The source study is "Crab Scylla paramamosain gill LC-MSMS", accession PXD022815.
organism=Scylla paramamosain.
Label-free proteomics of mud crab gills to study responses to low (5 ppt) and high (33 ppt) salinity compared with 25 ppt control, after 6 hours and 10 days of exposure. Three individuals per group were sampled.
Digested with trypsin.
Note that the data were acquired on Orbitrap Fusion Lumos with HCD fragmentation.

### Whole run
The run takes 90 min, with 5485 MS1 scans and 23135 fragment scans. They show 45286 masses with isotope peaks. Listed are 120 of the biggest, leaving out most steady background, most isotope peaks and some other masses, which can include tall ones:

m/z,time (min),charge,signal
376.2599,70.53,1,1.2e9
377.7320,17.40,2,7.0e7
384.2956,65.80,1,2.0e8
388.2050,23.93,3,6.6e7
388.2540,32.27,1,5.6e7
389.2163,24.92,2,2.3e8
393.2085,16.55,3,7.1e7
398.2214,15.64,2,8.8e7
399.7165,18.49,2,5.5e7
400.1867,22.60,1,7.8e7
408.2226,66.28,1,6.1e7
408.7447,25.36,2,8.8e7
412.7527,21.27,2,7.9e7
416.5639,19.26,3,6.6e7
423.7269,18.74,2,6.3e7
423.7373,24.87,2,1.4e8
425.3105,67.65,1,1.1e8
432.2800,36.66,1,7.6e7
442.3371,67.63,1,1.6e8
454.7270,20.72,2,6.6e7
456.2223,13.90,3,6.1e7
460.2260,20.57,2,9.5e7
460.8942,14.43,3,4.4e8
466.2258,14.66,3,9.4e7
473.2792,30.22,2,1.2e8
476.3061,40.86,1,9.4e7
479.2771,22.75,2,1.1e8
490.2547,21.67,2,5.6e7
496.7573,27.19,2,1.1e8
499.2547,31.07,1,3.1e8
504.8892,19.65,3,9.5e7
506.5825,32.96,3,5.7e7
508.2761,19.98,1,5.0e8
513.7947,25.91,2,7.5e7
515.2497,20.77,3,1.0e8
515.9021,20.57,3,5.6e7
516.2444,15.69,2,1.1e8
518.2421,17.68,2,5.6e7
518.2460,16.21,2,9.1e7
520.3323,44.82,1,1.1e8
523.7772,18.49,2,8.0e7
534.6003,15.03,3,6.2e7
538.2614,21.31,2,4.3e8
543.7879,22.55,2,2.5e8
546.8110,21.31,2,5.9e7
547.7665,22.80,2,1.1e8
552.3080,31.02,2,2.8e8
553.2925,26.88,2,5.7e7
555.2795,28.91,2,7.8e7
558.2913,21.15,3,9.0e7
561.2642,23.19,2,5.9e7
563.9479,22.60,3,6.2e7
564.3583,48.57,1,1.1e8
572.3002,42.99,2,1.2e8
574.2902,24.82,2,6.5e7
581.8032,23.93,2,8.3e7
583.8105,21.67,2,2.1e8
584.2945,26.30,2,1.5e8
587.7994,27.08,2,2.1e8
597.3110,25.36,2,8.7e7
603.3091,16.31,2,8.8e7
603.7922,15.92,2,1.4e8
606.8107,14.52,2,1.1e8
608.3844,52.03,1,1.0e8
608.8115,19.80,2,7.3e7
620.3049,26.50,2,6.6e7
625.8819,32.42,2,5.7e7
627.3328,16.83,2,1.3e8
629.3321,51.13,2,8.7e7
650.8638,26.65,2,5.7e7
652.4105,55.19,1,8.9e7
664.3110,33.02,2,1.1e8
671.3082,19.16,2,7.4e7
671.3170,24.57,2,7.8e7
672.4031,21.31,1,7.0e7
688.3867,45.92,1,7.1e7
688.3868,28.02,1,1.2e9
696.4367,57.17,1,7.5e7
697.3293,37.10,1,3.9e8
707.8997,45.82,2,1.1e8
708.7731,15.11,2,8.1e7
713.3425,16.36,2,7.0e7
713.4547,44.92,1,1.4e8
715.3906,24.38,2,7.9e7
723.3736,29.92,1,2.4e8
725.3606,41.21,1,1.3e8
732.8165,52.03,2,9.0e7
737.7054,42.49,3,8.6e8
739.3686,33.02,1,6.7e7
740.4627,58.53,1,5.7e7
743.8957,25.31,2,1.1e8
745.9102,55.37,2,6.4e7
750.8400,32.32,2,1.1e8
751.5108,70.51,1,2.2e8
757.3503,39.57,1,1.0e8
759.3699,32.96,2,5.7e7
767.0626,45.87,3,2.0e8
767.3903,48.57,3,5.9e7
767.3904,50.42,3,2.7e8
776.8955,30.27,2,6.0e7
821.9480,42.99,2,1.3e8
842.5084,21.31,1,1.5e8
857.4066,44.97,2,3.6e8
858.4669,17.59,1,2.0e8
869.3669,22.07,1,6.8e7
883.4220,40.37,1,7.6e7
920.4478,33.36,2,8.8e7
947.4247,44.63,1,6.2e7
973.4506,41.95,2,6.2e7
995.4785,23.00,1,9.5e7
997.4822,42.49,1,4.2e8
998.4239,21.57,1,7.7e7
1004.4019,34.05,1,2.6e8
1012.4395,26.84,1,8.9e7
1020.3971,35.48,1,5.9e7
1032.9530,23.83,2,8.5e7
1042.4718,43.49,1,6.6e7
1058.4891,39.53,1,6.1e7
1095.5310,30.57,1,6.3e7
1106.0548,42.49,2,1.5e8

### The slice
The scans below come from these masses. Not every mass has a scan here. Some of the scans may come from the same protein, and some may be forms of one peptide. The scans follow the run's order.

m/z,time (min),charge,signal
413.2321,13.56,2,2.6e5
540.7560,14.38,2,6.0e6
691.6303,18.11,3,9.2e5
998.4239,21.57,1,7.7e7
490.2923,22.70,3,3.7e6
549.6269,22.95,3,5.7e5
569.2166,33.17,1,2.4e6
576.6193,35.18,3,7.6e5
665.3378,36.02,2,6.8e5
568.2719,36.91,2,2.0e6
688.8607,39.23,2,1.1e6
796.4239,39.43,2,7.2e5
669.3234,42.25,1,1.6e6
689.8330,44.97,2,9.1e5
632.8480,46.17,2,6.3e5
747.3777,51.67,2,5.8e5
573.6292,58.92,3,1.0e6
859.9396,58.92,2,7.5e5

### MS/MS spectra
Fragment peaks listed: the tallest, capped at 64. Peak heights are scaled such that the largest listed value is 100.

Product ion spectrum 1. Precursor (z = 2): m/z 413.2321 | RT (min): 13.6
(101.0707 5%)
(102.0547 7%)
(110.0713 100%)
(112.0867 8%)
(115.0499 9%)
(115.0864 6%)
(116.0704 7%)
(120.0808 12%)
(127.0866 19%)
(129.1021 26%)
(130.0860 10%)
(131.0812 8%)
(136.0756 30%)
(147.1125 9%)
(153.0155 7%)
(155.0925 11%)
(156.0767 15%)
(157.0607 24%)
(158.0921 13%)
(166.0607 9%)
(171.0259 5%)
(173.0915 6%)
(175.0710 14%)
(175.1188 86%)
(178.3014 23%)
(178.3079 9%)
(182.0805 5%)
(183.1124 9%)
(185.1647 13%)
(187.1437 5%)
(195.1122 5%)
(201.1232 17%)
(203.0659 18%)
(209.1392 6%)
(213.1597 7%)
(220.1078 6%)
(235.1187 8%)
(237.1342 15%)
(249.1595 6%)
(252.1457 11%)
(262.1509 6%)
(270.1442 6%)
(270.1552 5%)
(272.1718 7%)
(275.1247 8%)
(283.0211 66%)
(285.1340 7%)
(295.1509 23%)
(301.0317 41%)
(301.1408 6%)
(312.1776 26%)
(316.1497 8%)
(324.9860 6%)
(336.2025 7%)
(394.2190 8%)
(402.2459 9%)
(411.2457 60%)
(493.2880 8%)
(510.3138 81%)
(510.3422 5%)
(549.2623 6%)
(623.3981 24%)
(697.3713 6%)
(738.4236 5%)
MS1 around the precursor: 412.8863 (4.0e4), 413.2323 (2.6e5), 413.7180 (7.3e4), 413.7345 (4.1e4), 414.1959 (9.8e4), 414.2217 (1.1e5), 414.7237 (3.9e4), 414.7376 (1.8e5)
Candidate peptides:
1. SDIVVHR (99%)
Fragment annotation: [(175.1188, "y1"), (312.1776, "y2"), (411.2457, "y3"), (510.3138, "y4"), (623.3981, "y5"), (738.4236, "y6"), (203.0659, "b2"), (316.1497, "b3"), (158.0921, "y1-NH3"), (295.1509, "y2-NH3"), (394.2190, "y3-NH3"), (493.2880, "y4-NH3"), (175.0710, "a2"), (185.1647, "internal IV-CO"), (209.1392, "internal VH-CO"), (213.1597, "internal IV"), (237.1342, "internal VH"), (336.2025, "internal VVH"), (110.0713, "imm(H)"), (112.0867, "imm(R-NH3)")]

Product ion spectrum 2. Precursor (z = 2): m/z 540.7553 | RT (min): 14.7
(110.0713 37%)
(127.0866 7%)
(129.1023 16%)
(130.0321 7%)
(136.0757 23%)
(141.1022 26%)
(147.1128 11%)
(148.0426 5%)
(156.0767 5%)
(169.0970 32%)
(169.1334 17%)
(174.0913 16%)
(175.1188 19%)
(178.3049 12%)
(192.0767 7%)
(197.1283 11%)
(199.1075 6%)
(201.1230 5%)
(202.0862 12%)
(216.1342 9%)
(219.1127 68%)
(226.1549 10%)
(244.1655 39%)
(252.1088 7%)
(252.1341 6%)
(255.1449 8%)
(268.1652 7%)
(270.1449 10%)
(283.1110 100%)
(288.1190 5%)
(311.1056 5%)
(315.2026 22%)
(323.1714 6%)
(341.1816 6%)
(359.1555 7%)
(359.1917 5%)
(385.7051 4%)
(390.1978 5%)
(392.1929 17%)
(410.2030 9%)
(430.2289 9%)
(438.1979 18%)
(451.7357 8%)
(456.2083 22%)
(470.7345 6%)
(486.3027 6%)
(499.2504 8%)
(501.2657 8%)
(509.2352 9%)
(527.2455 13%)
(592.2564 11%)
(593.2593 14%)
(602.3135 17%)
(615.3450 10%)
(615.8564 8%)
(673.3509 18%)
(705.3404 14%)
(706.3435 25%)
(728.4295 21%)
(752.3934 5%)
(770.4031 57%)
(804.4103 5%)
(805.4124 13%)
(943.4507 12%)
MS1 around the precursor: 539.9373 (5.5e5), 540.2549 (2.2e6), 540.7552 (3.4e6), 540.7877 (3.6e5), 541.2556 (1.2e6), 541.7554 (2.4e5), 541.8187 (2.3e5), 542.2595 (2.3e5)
Candidate peptides:
1. M(ox)YPATADAPK (99%)
Fragment annotation: [(147.1128, "y1"), (244.1655, "y2"), (315.2026, "y3"), (430.2289, "y4"), (501.2657, "y5"), (602.3135, "y6"), (673.3509, "y7"), (770.4031, "y8"), (385.7051, "y8^2"), (311.1056, "b2"), (129.1023, "y1-H2O"), (226.1549, "y2-H2O"), (752.3934, "y8-H2O"), (283.1110, "a2"), (252.1341, "internal PAT-H2O"), (270.1449, "internal PAT"), (288.1190, "internal TAD"), (341.1816, "internal PATA"), (359.1555, "internal ATAD"), (456.2083, "internal PATAD"), (527.2455, "internal PATADA"), (136.0757, "imm(Y)")]

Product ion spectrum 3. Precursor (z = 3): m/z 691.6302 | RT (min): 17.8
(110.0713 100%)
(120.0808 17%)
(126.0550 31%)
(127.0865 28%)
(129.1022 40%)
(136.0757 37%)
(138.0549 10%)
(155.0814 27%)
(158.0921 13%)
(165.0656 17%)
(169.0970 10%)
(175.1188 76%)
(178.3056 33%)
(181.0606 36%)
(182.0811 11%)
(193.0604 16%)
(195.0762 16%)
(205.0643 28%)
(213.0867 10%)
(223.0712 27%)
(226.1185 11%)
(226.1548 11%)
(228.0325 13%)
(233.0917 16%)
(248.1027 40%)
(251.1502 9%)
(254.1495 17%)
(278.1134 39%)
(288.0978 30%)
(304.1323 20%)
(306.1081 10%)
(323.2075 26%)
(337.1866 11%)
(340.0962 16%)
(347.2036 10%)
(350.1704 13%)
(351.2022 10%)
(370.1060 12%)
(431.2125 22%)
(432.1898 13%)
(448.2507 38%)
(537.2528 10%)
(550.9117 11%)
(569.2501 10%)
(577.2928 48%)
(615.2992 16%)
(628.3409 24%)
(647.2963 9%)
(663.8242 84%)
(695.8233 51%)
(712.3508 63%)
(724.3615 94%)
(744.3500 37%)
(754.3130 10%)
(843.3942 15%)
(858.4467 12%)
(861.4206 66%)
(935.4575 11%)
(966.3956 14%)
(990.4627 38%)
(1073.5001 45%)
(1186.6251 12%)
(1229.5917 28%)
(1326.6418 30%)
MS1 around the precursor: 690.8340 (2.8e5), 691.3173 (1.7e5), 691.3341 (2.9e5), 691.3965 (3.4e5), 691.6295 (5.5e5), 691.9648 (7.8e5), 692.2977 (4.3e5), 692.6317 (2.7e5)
Candidate peptides: none found

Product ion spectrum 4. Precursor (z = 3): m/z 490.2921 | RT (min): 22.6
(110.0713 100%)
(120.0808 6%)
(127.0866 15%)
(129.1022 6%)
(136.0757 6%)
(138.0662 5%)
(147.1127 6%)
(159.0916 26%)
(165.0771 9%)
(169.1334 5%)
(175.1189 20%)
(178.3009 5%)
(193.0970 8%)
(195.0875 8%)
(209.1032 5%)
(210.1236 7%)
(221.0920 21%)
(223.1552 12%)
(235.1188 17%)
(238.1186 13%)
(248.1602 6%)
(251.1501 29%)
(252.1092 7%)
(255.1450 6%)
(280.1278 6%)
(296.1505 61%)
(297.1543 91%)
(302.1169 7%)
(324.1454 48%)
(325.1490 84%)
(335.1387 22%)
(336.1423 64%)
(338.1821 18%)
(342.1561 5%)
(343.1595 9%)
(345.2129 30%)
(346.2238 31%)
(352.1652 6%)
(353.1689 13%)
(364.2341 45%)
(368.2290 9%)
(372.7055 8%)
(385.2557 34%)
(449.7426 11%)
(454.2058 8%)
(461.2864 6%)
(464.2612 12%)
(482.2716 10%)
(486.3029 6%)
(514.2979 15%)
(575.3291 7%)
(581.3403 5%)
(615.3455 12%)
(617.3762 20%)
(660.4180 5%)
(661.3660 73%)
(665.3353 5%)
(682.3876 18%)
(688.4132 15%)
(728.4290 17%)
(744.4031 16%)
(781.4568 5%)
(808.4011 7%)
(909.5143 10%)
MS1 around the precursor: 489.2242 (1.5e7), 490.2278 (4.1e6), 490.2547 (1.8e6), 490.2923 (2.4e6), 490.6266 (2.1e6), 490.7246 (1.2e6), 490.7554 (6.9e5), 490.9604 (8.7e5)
Candidate peptides:
1. HLLPVGAVTVHPTK (99%)
Fragment annotation: [(147.1127, "y1"), (248.1602, "y2"), (345.2129, "y3"), (482.2716, "y4"), (581.3403, "y5"), (682.3876, "y6"), (781.4568, "y7"), (909.5143, "y9"), (251.1501, "b2"), (364.2341, "b3"), (461.2864, "b4"), (617.3762, "b6"), (688.4132, "b7"), (129.1022, "y1-H2O"), (464.2612, "y4-H2O"), (346.2238, "b3-H2O"), (223.1552, "a2"), (660.4180, "a7"), (338.1821, "internal TVH"), (110.0713, "imm(H)")]

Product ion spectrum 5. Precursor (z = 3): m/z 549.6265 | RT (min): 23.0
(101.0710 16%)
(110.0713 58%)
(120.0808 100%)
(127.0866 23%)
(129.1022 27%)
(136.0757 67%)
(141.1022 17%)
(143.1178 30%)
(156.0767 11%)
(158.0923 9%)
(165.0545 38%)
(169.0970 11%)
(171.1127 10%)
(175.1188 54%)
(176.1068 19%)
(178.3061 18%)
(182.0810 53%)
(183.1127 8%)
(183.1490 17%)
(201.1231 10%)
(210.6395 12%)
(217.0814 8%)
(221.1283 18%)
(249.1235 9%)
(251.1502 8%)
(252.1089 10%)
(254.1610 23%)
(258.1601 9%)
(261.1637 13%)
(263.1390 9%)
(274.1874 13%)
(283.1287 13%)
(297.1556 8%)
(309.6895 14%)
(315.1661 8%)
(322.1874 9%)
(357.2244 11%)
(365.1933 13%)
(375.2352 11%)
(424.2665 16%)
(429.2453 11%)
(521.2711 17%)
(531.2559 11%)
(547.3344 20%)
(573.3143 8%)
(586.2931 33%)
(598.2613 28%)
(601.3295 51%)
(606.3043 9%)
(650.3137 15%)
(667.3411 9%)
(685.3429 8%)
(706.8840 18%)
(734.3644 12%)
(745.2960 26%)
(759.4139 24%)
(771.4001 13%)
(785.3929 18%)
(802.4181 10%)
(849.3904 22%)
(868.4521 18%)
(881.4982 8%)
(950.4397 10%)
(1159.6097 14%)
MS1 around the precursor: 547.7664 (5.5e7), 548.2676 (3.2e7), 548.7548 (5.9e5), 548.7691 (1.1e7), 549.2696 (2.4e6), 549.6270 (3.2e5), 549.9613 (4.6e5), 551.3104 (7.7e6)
Candidate peptides:
1. GLPRPPPPSM(ox)PESLR (99%)
Fragment annotation: [(175.1188, "y1"), (375.2352, "y3"), (601.3295, "y5"), (171.1127, "b2"), (424.2665, "b4"), (261.1637, "b5^2"), (309.6895, "b6^2"), (158.0923, "y1-NH3"), (357.2244, "y3-H2O"), (771.4001, "y7-CH4SO"), (868.4521, "y8-CH4SO"), (1159.6097, "y11-CH4SO"), (881.4982, "b9-H2O"), (143.1178, "a2")]

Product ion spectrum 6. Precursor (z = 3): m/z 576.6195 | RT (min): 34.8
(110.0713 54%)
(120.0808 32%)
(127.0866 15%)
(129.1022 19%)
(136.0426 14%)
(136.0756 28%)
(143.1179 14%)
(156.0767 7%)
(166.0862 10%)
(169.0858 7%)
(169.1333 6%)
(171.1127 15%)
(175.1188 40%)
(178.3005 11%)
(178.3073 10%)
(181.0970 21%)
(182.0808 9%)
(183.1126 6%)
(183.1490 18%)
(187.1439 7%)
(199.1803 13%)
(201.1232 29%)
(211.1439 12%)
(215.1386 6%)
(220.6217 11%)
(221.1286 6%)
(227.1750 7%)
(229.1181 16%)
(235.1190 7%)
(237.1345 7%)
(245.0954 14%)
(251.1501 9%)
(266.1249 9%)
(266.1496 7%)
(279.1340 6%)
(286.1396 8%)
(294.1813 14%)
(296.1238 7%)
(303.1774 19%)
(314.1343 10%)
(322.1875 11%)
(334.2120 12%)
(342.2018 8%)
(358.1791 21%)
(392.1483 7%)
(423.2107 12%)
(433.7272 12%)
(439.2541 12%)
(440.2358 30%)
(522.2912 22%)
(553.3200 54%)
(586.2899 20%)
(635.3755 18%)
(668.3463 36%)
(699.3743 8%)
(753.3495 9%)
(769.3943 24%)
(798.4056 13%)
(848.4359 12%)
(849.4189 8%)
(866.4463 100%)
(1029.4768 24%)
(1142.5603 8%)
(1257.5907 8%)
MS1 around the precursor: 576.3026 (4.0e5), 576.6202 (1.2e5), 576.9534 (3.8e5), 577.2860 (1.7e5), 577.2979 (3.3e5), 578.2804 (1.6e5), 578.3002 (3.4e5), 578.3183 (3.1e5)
Candidate peptides:
1. M(ox)PILDIM(diox)PTDIHQR (90%)
Fragment annotation: [(175.1188, "y1"), (303.1774, "y2"), (440.2358, "y3"), (220.6217, "y3^2"), (553.3200, "y4"), (668.3463, "y5"), (769.3943, "y6"), (866.4463, "y7"), (433.7272, "y7^2"), (1029.4768, "y8"), (1142.5603, "y9"), (1257.5907, "y10"), (245.0954, "b2"), (358.1791, "b3"), (586.2899, "b5"), (699.3743, "b6"), (423.2107, "y3-NH3"), (848.4359, "y7-H2O"), (849.4189, "y7-NH3"), (181.0970, "b2-CH4SO"), (294.1813, "b3-CH4SO"), (522.2912, "b5-CH4SO"), (635.3755, "b6-CH4SO"), (798.4056, "b7-CH4SO"), (183.1490, "internal PI-CO"), (199.1803, "internal IL-CO"), (201.1232, "internal LD-CO"), (211.1439, "internal PI"), (227.1750, "internal IL"), (229.1181, "internal LD"), (251.1501, "internal IH"), (266.1249, "internal HQ"), (296.1238, "internal PTD-H2O"), (314.1343, "internal PTD"), (342.2018, "internal ILD"), (392.1483, "internal DIM(diox)"), (439.2541, "internal PILD"), (110.0713, "imm(H)")]

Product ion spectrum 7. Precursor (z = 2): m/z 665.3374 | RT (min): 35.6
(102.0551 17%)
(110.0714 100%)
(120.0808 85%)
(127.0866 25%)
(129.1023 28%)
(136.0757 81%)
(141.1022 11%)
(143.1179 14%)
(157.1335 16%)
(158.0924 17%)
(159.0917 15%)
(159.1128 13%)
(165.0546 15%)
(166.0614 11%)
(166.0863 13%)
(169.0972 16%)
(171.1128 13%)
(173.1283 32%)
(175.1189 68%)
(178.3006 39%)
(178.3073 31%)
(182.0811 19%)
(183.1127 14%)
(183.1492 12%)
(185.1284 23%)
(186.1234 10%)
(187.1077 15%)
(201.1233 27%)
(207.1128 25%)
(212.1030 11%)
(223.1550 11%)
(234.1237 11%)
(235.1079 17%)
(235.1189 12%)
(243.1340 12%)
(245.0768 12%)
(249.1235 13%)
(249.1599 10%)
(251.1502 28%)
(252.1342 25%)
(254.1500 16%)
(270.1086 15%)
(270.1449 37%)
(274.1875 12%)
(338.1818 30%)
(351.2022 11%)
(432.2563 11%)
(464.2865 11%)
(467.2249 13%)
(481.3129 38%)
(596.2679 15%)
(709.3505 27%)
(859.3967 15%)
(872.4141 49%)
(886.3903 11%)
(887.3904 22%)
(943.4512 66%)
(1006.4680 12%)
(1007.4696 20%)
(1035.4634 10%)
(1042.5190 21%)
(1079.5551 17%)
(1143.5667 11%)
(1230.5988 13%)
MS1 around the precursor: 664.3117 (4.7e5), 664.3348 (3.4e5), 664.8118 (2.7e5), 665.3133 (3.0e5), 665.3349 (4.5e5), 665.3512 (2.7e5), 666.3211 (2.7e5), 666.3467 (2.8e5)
Candidate peptides:
1. VSTVAYLEEYR (99%)
Fragment annotation: [(175.1189, "y1"), (338.1818, "y2"), (467.2249, "y3"), (596.2679, "y4"), (709.3505, "y5"), (872.4141, "y6"), (943.4512, "y7"), (1042.5190, "y8"), (1143.5667, "y9"), (1230.5988, "y10"), (187.1077, "b2"), (158.0924, "y1-NH3"), (169.0972, "b2-H2O"), (270.1449, "b3-H2O"), (159.1128, "a2"), (102.0551, "imm(E)"), (136.0757, "imm(Y)")]

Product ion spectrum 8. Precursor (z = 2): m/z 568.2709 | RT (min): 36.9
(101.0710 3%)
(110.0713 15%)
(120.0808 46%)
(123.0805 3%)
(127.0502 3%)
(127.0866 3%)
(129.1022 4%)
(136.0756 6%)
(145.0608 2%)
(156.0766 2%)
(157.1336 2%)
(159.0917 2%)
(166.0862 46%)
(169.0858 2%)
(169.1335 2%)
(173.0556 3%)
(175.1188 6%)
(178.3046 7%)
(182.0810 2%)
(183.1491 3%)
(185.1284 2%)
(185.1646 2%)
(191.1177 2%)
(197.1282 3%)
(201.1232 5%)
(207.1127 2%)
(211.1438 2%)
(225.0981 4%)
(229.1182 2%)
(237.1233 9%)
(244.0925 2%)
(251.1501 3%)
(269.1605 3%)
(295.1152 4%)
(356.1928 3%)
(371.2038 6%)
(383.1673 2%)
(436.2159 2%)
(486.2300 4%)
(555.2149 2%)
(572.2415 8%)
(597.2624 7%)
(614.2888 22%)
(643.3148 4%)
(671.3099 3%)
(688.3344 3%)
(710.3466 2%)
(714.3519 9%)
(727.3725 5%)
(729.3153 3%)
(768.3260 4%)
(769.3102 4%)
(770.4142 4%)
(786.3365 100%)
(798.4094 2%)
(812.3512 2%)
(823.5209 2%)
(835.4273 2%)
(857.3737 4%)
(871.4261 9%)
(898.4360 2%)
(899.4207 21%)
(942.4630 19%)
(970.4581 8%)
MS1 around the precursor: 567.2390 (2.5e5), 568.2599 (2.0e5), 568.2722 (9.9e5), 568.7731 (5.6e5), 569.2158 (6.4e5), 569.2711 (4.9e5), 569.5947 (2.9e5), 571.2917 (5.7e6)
Candidate peptides:
1. GDQDRVDLAF (99%)
Fragment annotation: [(166.0862, "y1"), (237.1233, "y2"), (835.4273, "y7"), (173.0556, "b2"), (572.2415, "b5"), (671.3099, "b6"), (786.3365, "b7"), (899.4207, "b8"), (970.4581, "b9"), (555.2149, "b5-NH3"), (768.3260, "b7-H2O"), (769.3102, "b7-NH3"), (145.0608, "a2"), (643.3148, "a6"), (871.4261, "a8"), (942.4630, "a9"), (157.1336, "internal LA-CO"), (185.1284, "internal LA"), (201.1232, "internal DL-CO"), (229.1182, "internal DL"), (244.0925, "internal DQ"), (371.2038, "internal DRV"), (486.2300, "internal DRVD"), (101.0710, "imm(Q)"), (120.0808, "imm(F)")]

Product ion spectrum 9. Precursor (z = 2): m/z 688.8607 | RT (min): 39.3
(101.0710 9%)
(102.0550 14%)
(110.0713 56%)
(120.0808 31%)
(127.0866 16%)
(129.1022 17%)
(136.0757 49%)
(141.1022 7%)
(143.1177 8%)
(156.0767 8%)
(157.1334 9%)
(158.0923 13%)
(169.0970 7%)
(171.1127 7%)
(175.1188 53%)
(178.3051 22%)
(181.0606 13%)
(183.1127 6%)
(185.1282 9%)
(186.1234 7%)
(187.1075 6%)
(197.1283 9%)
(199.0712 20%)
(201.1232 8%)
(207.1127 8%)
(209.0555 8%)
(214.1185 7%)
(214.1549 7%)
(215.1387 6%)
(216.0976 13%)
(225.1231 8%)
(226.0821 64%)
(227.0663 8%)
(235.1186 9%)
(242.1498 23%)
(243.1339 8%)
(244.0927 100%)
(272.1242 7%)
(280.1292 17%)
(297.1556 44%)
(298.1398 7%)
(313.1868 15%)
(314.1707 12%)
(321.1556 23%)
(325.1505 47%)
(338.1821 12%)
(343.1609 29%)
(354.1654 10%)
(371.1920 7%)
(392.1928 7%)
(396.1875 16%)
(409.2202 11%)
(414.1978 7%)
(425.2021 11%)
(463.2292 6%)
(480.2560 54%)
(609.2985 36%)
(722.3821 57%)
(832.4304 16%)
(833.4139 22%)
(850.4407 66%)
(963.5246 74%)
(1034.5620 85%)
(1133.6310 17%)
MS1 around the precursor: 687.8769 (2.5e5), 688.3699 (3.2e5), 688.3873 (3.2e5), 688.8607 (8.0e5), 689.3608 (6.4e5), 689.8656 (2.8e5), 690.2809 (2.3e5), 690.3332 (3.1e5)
Candidate peptides:
1. ENVALQLEAAYR (99%)
Fragment annotation: [(175.1188, "y1"), (338.1821, "y2"), (409.2202, "y3"), (480.2560, "y4"), (609.2985, "y5"), (722.3821, "y6"), (850.4407, "y7"), (963.5246, "y8"), (1034.5620, "y9"), (1133.6310, "y10"), (244.0927, "b2"), (343.1609, "b3"), (414.1978, "b4"), (158.0923, "y1-NH3"), (321.1556, "y2-NH3"), (392.1928, "y3-NH3"), (463.2292, "y4-NH3"), (832.4304, "y7-H2O"), (833.4139, "y7-NH3"), (226.0821, "b2-H2O"), (227.0663, "b2-NH3"), (325.1505, "b3-H2O"), (396.1875, "b4-H2O"), (102.0550, "a1"), (216.0976, "a2"), (143.1177, "internal VA-CO"), (157.1334, "internal AL-CO"), (171.1127, "internal VA"), (185.1282, "internal AL"), (186.1234, "internal NV-CO"), (214.1185, "internal NV"), (214.1549, "internal LQ-CO"), (215.1387, "internal LE-CO"), (225.1231, "internal LE-H2O"), (242.1498, "internal LQ"), (243.1339, "internal LE"), (272.1242, "internal EAA"), (313.1868, "internal ALQ"), (314.1707, "internal LEA"), (371.1920, "internal QLE"), (101.0710, "imm(Q)"), (136.0757, "imm(Y)")]

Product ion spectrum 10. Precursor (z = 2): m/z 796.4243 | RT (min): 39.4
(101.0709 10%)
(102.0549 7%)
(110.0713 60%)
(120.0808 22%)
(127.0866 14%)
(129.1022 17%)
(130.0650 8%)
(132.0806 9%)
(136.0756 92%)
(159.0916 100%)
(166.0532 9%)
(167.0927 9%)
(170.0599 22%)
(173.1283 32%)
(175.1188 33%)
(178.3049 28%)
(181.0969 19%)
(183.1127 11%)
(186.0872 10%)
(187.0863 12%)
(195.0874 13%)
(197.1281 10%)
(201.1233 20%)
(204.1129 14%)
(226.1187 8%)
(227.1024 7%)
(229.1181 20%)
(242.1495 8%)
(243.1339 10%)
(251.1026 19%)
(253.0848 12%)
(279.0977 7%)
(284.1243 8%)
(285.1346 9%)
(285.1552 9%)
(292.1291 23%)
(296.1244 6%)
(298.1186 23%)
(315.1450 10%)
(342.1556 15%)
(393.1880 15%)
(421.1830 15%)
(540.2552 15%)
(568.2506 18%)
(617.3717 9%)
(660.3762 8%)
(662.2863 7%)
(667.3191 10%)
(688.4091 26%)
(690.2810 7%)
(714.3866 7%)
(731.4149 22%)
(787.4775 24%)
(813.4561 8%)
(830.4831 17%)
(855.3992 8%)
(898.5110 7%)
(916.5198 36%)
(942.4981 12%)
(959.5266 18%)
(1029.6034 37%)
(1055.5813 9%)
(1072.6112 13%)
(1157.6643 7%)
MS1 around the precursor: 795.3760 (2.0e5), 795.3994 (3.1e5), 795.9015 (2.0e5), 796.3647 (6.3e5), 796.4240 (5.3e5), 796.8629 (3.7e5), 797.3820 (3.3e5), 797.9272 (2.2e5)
Candidate peptides:
1. LDYQLEVANVK(carb)TR (80%)
Fragment annotation: [(175.1188, "y1"), (660.3762, "y5"), (731.4149, "y6"), (830.4831, "y7"), (959.5266, "y8"), (1072.6112, "y9"), (229.1181, "b2"), (714.3866, "y6-NH3"), (813.4561, "y7-NH3"), (942.4981, "y8-NH3"), (1055.5813, "y9-NH3"), (201.1233, "a2"), (285.1552, "internal VAN"), (101.0709, "imm(Q)"), (102.0549, "imm(E)"), (136.0756, "imm(Y)")]

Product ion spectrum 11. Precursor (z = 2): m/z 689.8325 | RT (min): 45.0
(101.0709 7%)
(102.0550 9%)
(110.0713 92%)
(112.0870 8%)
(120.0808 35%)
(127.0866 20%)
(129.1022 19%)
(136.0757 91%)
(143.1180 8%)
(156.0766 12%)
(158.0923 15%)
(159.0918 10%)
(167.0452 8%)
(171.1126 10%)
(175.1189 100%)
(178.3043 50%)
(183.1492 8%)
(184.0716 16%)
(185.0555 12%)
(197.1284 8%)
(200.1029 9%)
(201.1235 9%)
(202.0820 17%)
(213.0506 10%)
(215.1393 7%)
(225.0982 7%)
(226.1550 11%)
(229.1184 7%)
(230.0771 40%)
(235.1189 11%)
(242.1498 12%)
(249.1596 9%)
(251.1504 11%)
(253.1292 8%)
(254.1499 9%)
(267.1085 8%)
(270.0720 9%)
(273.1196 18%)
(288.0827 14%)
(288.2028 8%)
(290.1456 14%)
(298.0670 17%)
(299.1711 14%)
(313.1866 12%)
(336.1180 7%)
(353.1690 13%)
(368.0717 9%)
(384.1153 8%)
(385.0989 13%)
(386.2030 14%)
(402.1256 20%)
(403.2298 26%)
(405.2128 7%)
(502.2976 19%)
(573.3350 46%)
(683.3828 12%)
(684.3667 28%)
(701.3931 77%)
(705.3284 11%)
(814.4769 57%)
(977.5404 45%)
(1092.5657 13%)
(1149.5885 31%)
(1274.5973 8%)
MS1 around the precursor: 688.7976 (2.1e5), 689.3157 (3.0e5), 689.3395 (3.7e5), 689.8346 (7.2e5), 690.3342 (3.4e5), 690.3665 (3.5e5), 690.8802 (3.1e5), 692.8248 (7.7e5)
Candidate peptides:
1. NDGDYIQAVLDR (99%)
Fragment annotation: [(175.1189, "y1"), (290.1456, "y2"), (403.2298, "y3"), (502.2976, "y4"), (573.3350, "y5"), (701.3931, "y6"), (814.4769, "y7"), (977.5404, "y8"), (1092.5657, "y9"), (1149.5885, "y10"), (230.0771, "b2"), (402.1256, "b4"), (158.0923, "y1-NH3"), (273.1196, "y2-NH3"), (386.2030, "y3-NH3"), (683.3828, "y6-H2O"), (684.3667, "y6-NH3"), (213.0506, "b2-NH3"), (270.0720, "b3-NH3"), (384.1153, "b4-H2O"), (385.0989, "b4-NH3"), (202.0820, "a2"), (143.1180, "internal AV-CO"), (171.1126, "internal AV"), (200.1029, "internal QA"), (201.1235, "internal LD-CO"), (229.1184, "internal LD"), (242.1498, "internal IQ"), (288.0827, "internal DGD"), (299.1711, "internal QAV"), (313.1866, "internal IQA"), (336.1180, "internal GDY"), (405.2128, "internal YIQ"), (101.0709, "imm(Q)"), (112.0870, "imm(R-NH3)"), (136.0757, "imm(Y)")]

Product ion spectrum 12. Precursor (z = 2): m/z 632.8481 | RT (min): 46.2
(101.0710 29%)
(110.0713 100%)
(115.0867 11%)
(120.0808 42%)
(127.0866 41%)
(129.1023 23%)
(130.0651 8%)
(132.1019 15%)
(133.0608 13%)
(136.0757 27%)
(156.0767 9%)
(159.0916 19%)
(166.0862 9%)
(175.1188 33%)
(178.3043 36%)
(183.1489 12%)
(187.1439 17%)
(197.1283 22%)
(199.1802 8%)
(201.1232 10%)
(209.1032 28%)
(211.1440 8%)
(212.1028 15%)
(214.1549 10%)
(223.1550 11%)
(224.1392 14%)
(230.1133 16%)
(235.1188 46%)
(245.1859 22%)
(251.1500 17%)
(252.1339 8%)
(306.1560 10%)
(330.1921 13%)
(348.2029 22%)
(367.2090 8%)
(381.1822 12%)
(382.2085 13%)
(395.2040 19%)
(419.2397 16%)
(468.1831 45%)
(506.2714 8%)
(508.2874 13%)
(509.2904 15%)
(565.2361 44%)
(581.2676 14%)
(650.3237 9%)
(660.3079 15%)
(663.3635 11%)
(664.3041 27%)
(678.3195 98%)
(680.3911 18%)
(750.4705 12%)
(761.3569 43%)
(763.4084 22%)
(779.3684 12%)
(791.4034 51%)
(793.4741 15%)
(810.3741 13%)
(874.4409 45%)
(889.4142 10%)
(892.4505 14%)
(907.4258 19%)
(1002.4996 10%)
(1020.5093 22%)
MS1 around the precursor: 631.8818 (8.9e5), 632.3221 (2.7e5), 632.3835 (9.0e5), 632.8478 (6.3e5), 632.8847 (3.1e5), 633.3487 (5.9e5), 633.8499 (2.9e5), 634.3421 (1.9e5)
Candidate peptides:
1. IPHASGDLTQLL (99%)
Fragment annotation: [(132.1019, "y1"), (245.1859, "y2"), (211.1440, "b2"), (348.2029, "b3"), (419.2397, "b4"), (506.2714, "b5"), (678.3195, "b7"), (791.4034, "b8"), (892.4505, "b9"), (1020.5093, "b10"), (330.1921, "b3-H2O"), (660.3079, "b7-H2O"), (874.4409, "b9-H2O"), (1002.4996, "b10-H2O"), (183.1489, "a2"), (650.3237, "a7"), (763.4084, "a8"), (306.1560, "internal PHA"), (565.2361, "internal PHASGD"), (101.0710, "imm(Q)"), (110.0713, "imm(H)")]

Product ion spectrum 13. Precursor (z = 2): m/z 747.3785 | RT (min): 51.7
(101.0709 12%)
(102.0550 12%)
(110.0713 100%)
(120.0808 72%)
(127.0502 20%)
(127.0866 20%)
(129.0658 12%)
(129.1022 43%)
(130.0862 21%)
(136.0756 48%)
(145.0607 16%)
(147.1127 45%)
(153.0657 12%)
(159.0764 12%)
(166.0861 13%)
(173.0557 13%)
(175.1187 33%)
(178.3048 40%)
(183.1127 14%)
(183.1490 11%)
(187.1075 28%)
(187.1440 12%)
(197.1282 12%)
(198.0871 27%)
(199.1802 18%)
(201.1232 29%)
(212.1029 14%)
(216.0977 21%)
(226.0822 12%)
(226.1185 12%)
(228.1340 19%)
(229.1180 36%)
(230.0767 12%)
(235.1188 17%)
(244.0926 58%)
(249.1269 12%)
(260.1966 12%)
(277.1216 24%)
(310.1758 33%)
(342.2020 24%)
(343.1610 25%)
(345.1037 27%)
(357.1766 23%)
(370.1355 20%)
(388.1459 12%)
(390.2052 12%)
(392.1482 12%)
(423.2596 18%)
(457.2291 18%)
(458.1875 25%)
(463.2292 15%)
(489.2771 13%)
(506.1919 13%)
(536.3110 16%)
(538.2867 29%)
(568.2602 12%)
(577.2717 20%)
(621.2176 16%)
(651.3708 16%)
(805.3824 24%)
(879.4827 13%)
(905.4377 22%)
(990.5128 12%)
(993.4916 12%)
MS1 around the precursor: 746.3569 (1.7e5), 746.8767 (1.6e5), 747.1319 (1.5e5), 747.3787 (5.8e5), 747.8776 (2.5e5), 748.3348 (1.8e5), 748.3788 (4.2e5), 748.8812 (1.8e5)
Candidate peptides:
1. GSAGDVQDIIDLYK (99%)
Fragment annotation: [(147.1127, "y1"), (310.1758, "y2"), (423.2596, "y3"), (538.2867, "y4"), (651.3708, "y5"), (879.4827, "y7"), (145.0607, "b2"), (216.0977, "b3"), (388.1459, "b5"), (129.1022, "y1-H2O"), (130.0862, "y1-NH3"), (990.5128, "y8-NH3"), (127.0502, "b2-H2O"), (198.0871, "b3-H2O"), (370.1355, "b5-H2O"), (244.0926, "internal AGD"), (342.2020, "internal DII"), (343.1610, "internal DVQ"), (357.1766, "internal QDI"), (457.2291, "internal DIID"), (458.1875, "internal DVQD"), (101.0709, "imm(Q)"), (136.0756, "imm(Y)")]

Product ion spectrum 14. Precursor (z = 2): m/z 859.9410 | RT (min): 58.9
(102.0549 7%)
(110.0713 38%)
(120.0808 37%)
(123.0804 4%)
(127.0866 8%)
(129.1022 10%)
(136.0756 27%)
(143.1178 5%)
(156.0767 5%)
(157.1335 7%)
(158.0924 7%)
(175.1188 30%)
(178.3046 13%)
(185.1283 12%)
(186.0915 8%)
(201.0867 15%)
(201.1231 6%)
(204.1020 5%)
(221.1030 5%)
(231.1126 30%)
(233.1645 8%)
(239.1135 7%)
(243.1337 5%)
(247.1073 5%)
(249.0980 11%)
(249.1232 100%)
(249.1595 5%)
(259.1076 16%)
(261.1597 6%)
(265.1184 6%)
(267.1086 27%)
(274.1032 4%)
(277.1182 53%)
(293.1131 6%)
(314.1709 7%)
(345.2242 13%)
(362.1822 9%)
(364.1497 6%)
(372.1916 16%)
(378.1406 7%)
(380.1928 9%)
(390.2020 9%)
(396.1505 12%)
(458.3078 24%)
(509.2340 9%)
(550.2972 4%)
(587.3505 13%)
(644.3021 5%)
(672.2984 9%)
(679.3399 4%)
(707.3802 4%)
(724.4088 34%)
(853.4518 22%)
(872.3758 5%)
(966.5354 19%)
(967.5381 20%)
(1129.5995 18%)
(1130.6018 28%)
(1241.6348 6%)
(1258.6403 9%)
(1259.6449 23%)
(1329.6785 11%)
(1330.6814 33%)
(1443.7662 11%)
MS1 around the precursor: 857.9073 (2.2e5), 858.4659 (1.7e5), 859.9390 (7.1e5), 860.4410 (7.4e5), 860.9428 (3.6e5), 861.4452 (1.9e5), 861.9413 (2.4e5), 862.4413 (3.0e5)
Candidate peptides:
1. EFLAEYLEHELGIR (99%)
Fragment annotation: [(175.1188, "y1"), (345.2242, "y3"), (458.3078, "y4"), (587.3505, "y5"), (724.4088, "y6"), (853.4518, "y7"), (966.5354, "y8"), (1129.5995, "y9"), (1258.6403, "y10"), (1329.6785, "y11"), (277.1182, "b2"), (390.2020, "b3"), (158.0924, "y1-NH3"), (707.3802, "y6-NH3"), (259.1076, "b2-H2O"), (372.1916, "b3-H2O"), (102.0549, "a1"), (249.1232, "a2"), (157.1335, "internal LA-CO"), (185.1283, "internal LA"), (201.0867, "internal AE"), (233.1645, "internal FL-CO"), (239.1135, "internal EH-CO"), (243.1337, "internal LE"), (249.0980, "internal EH-H2O"), (261.1597, "internal FL"), (265.1184, "internal EY-CO"), (267.1086, "internal EH"), (293.1131, "internal EY"), (314.1709, "internal LAE"), (362.1822, "internal LEH-H2O"), (364.1497, "internal AEY"), (378.1406, "internal EHE-H2O"), (380.1928, "internal LEH"), (396.1505, "internal EHE"), (509.2340, "internal LEHE"), (110.0713, "imm(H)"), (120.0808, "imm(F)"), (136.0756, "imm(Y)"), (967.5381, "y8 M+1")]

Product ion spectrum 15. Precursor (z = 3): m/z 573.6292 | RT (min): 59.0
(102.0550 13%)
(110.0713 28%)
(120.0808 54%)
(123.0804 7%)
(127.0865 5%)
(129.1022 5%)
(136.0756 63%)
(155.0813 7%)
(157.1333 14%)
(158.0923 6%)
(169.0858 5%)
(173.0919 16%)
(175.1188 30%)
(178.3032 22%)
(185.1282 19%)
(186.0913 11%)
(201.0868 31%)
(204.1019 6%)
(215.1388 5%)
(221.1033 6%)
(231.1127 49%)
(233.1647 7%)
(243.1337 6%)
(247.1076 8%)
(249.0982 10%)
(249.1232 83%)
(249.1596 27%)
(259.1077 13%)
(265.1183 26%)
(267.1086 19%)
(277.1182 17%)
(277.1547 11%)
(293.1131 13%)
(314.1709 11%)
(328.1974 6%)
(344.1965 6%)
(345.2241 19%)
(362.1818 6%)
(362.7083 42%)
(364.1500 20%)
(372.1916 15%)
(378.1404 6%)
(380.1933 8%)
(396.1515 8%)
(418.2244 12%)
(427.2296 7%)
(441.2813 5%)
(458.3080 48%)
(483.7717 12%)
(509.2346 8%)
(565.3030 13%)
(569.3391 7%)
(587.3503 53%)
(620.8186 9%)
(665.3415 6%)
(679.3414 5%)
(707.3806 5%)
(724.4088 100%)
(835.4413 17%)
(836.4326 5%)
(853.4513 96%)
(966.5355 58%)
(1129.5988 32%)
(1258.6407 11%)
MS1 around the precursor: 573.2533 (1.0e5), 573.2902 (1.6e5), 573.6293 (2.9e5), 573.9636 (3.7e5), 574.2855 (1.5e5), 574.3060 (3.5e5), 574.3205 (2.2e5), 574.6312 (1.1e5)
Same neutral mass as scan 14, at another charge and at about the same time. Shared peaks include scan 14's y3, y4, y5, y6, y7, y8, y9 and y10.
Candidate peptides:
1. EFLAEYLEHELGIR (99%)
Fragment annotation: [(175.1188, "y1"), (345.2241, "y3"), (458.3080, "y4"), (587.3503, "y5"), (724.4088, "y6"), (362.7083, "y6^2"), (853.4513, "y7"), (427.2296, "y7^2"), (966.5355, "y8"), (483.7717, "y8^2"), (1129.5988, "y9"), (565.3030, "y9^2"), (1258.6407, "y10"), (665.3415, "y11^2"), (277.1182, "b2"), (158.0923, "y1-NH3"), (328.1974, "y3-NH3"), (441.2813, "y4-NH3"), (569.3391, "y5-H2O"), (707.3806, "y6-NH3"), (835.4413, "y7-H2O"), (836.4326, "y7-NH3"), (418.2244, "y7-H2O^2"), (620.8186, "y10-H2O^2"), (259.1077, "b2-H2O"), (372.1916, "b3-H2O"), (102.0550, "a1"), (249.1232, "a2"), (157.1333, "internal LA-CO"), (173.0919, "internal AE-CO"), (185.1282, "internal LA"), (201.0868, "internal AE"), (215.1388, "internal LE-CO"), (243.1337, "internal LE"), (249.0982, "internal EH-H2O"), (249.1596, "internal YL-CO"), (265.1183, "internal EY-CO"), (267.1086, "internal EH"), (277.1547, "internal YL"), (293.1131, "internal EY"), (314.1709, "internal LAE"), (362.1818, "internal LEH-H2O"), (364.1500, "internal AEY"), (378.1404, "internal EHE-H2O"), (380.1933, "internal LEH"), (396.1515, "internal EHE"), (509.2346, "internal LEHE"), (110.0713, "imm(H)"), (120.0808, "imm(F)"), (136.0756, "imm(Y)")]

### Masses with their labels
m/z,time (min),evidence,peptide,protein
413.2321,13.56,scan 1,SDIVVHR,Phosphate/phosphite/phosphonate ABC transporter substrate-binding protein (A0AAW0UVZ1)
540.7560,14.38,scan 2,M(ox)YPATADAPK,FBP
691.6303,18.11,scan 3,unassigned,-
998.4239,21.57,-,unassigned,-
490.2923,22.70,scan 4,HLLPVGAVTVHPTK,Phosphate/phosphite/phosphonate ABC transporter substrate-binding protein (A0AAW0UVZ1)
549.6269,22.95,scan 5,GLPRPPPPSM(ox)PESLR,"Phosphate carrier protein, mitochondrial (A0AAW0T008)"
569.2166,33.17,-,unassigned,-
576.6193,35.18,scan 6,M(ox)PILDIM(diox)PTDIHQR,FBP
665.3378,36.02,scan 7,VSTVAYLEEYR,Phosphate/phosphite/phosphonate ABC transporter substrate-binding protein (A0AAW0UVZ1)
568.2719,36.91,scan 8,GDQDRVDLAF,Phosphate/phosphite/phosphonate ABC transporter substrate-binding protein (A0AAW0UVZ1)
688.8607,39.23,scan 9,ENVALQLEAAYR,ATP synthase subunit b (A0AAW0TA60)
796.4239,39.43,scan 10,LDYQLEVANVK(carb)TR (uncertain),"ATP synthase subunit b (A0AAW0TA60), if the peptide is right"
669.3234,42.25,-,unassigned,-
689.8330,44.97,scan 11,NDGDYIQAVLDR,"Alpha-1,4 glucan phosphorylase (A0AAW0SUC6)"
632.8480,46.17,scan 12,IPHASGDLTQLL,FBP
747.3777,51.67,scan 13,GSAGDVQDIIDLYK,FBP
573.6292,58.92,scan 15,EFLAEYLEHELGIR,Phosphate/phosphite/phosphonate ABC transporter substrate-binding protein (A0AAW0UVZ1)
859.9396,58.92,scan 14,EFLAEYLEHELGIR,Phosphate/phosphite/phosphonate ABC transporter substrate-binding protein (A0AAW0UVZ1)

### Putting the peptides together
- Scans 1, 4, 7, 8, 14 and 15: 5 peptides of Phosphate/phosphite/phosphonate ABC transporter substrate-binding protein (O3P69_000063, A0AAW0UVZ1). These scans cover residues 64-77, 94-114, 121-134 and 142-148 of its 319 residues.
- Scans 2, 6, 12 and 13: 4 peptides of Fructose-1,6-bisphosphatase isozyme 2 (FBP, A0A5B9RF27). These scans cover residues 26-37, 262-271, 299-312 and 318-331 of its 335 residues.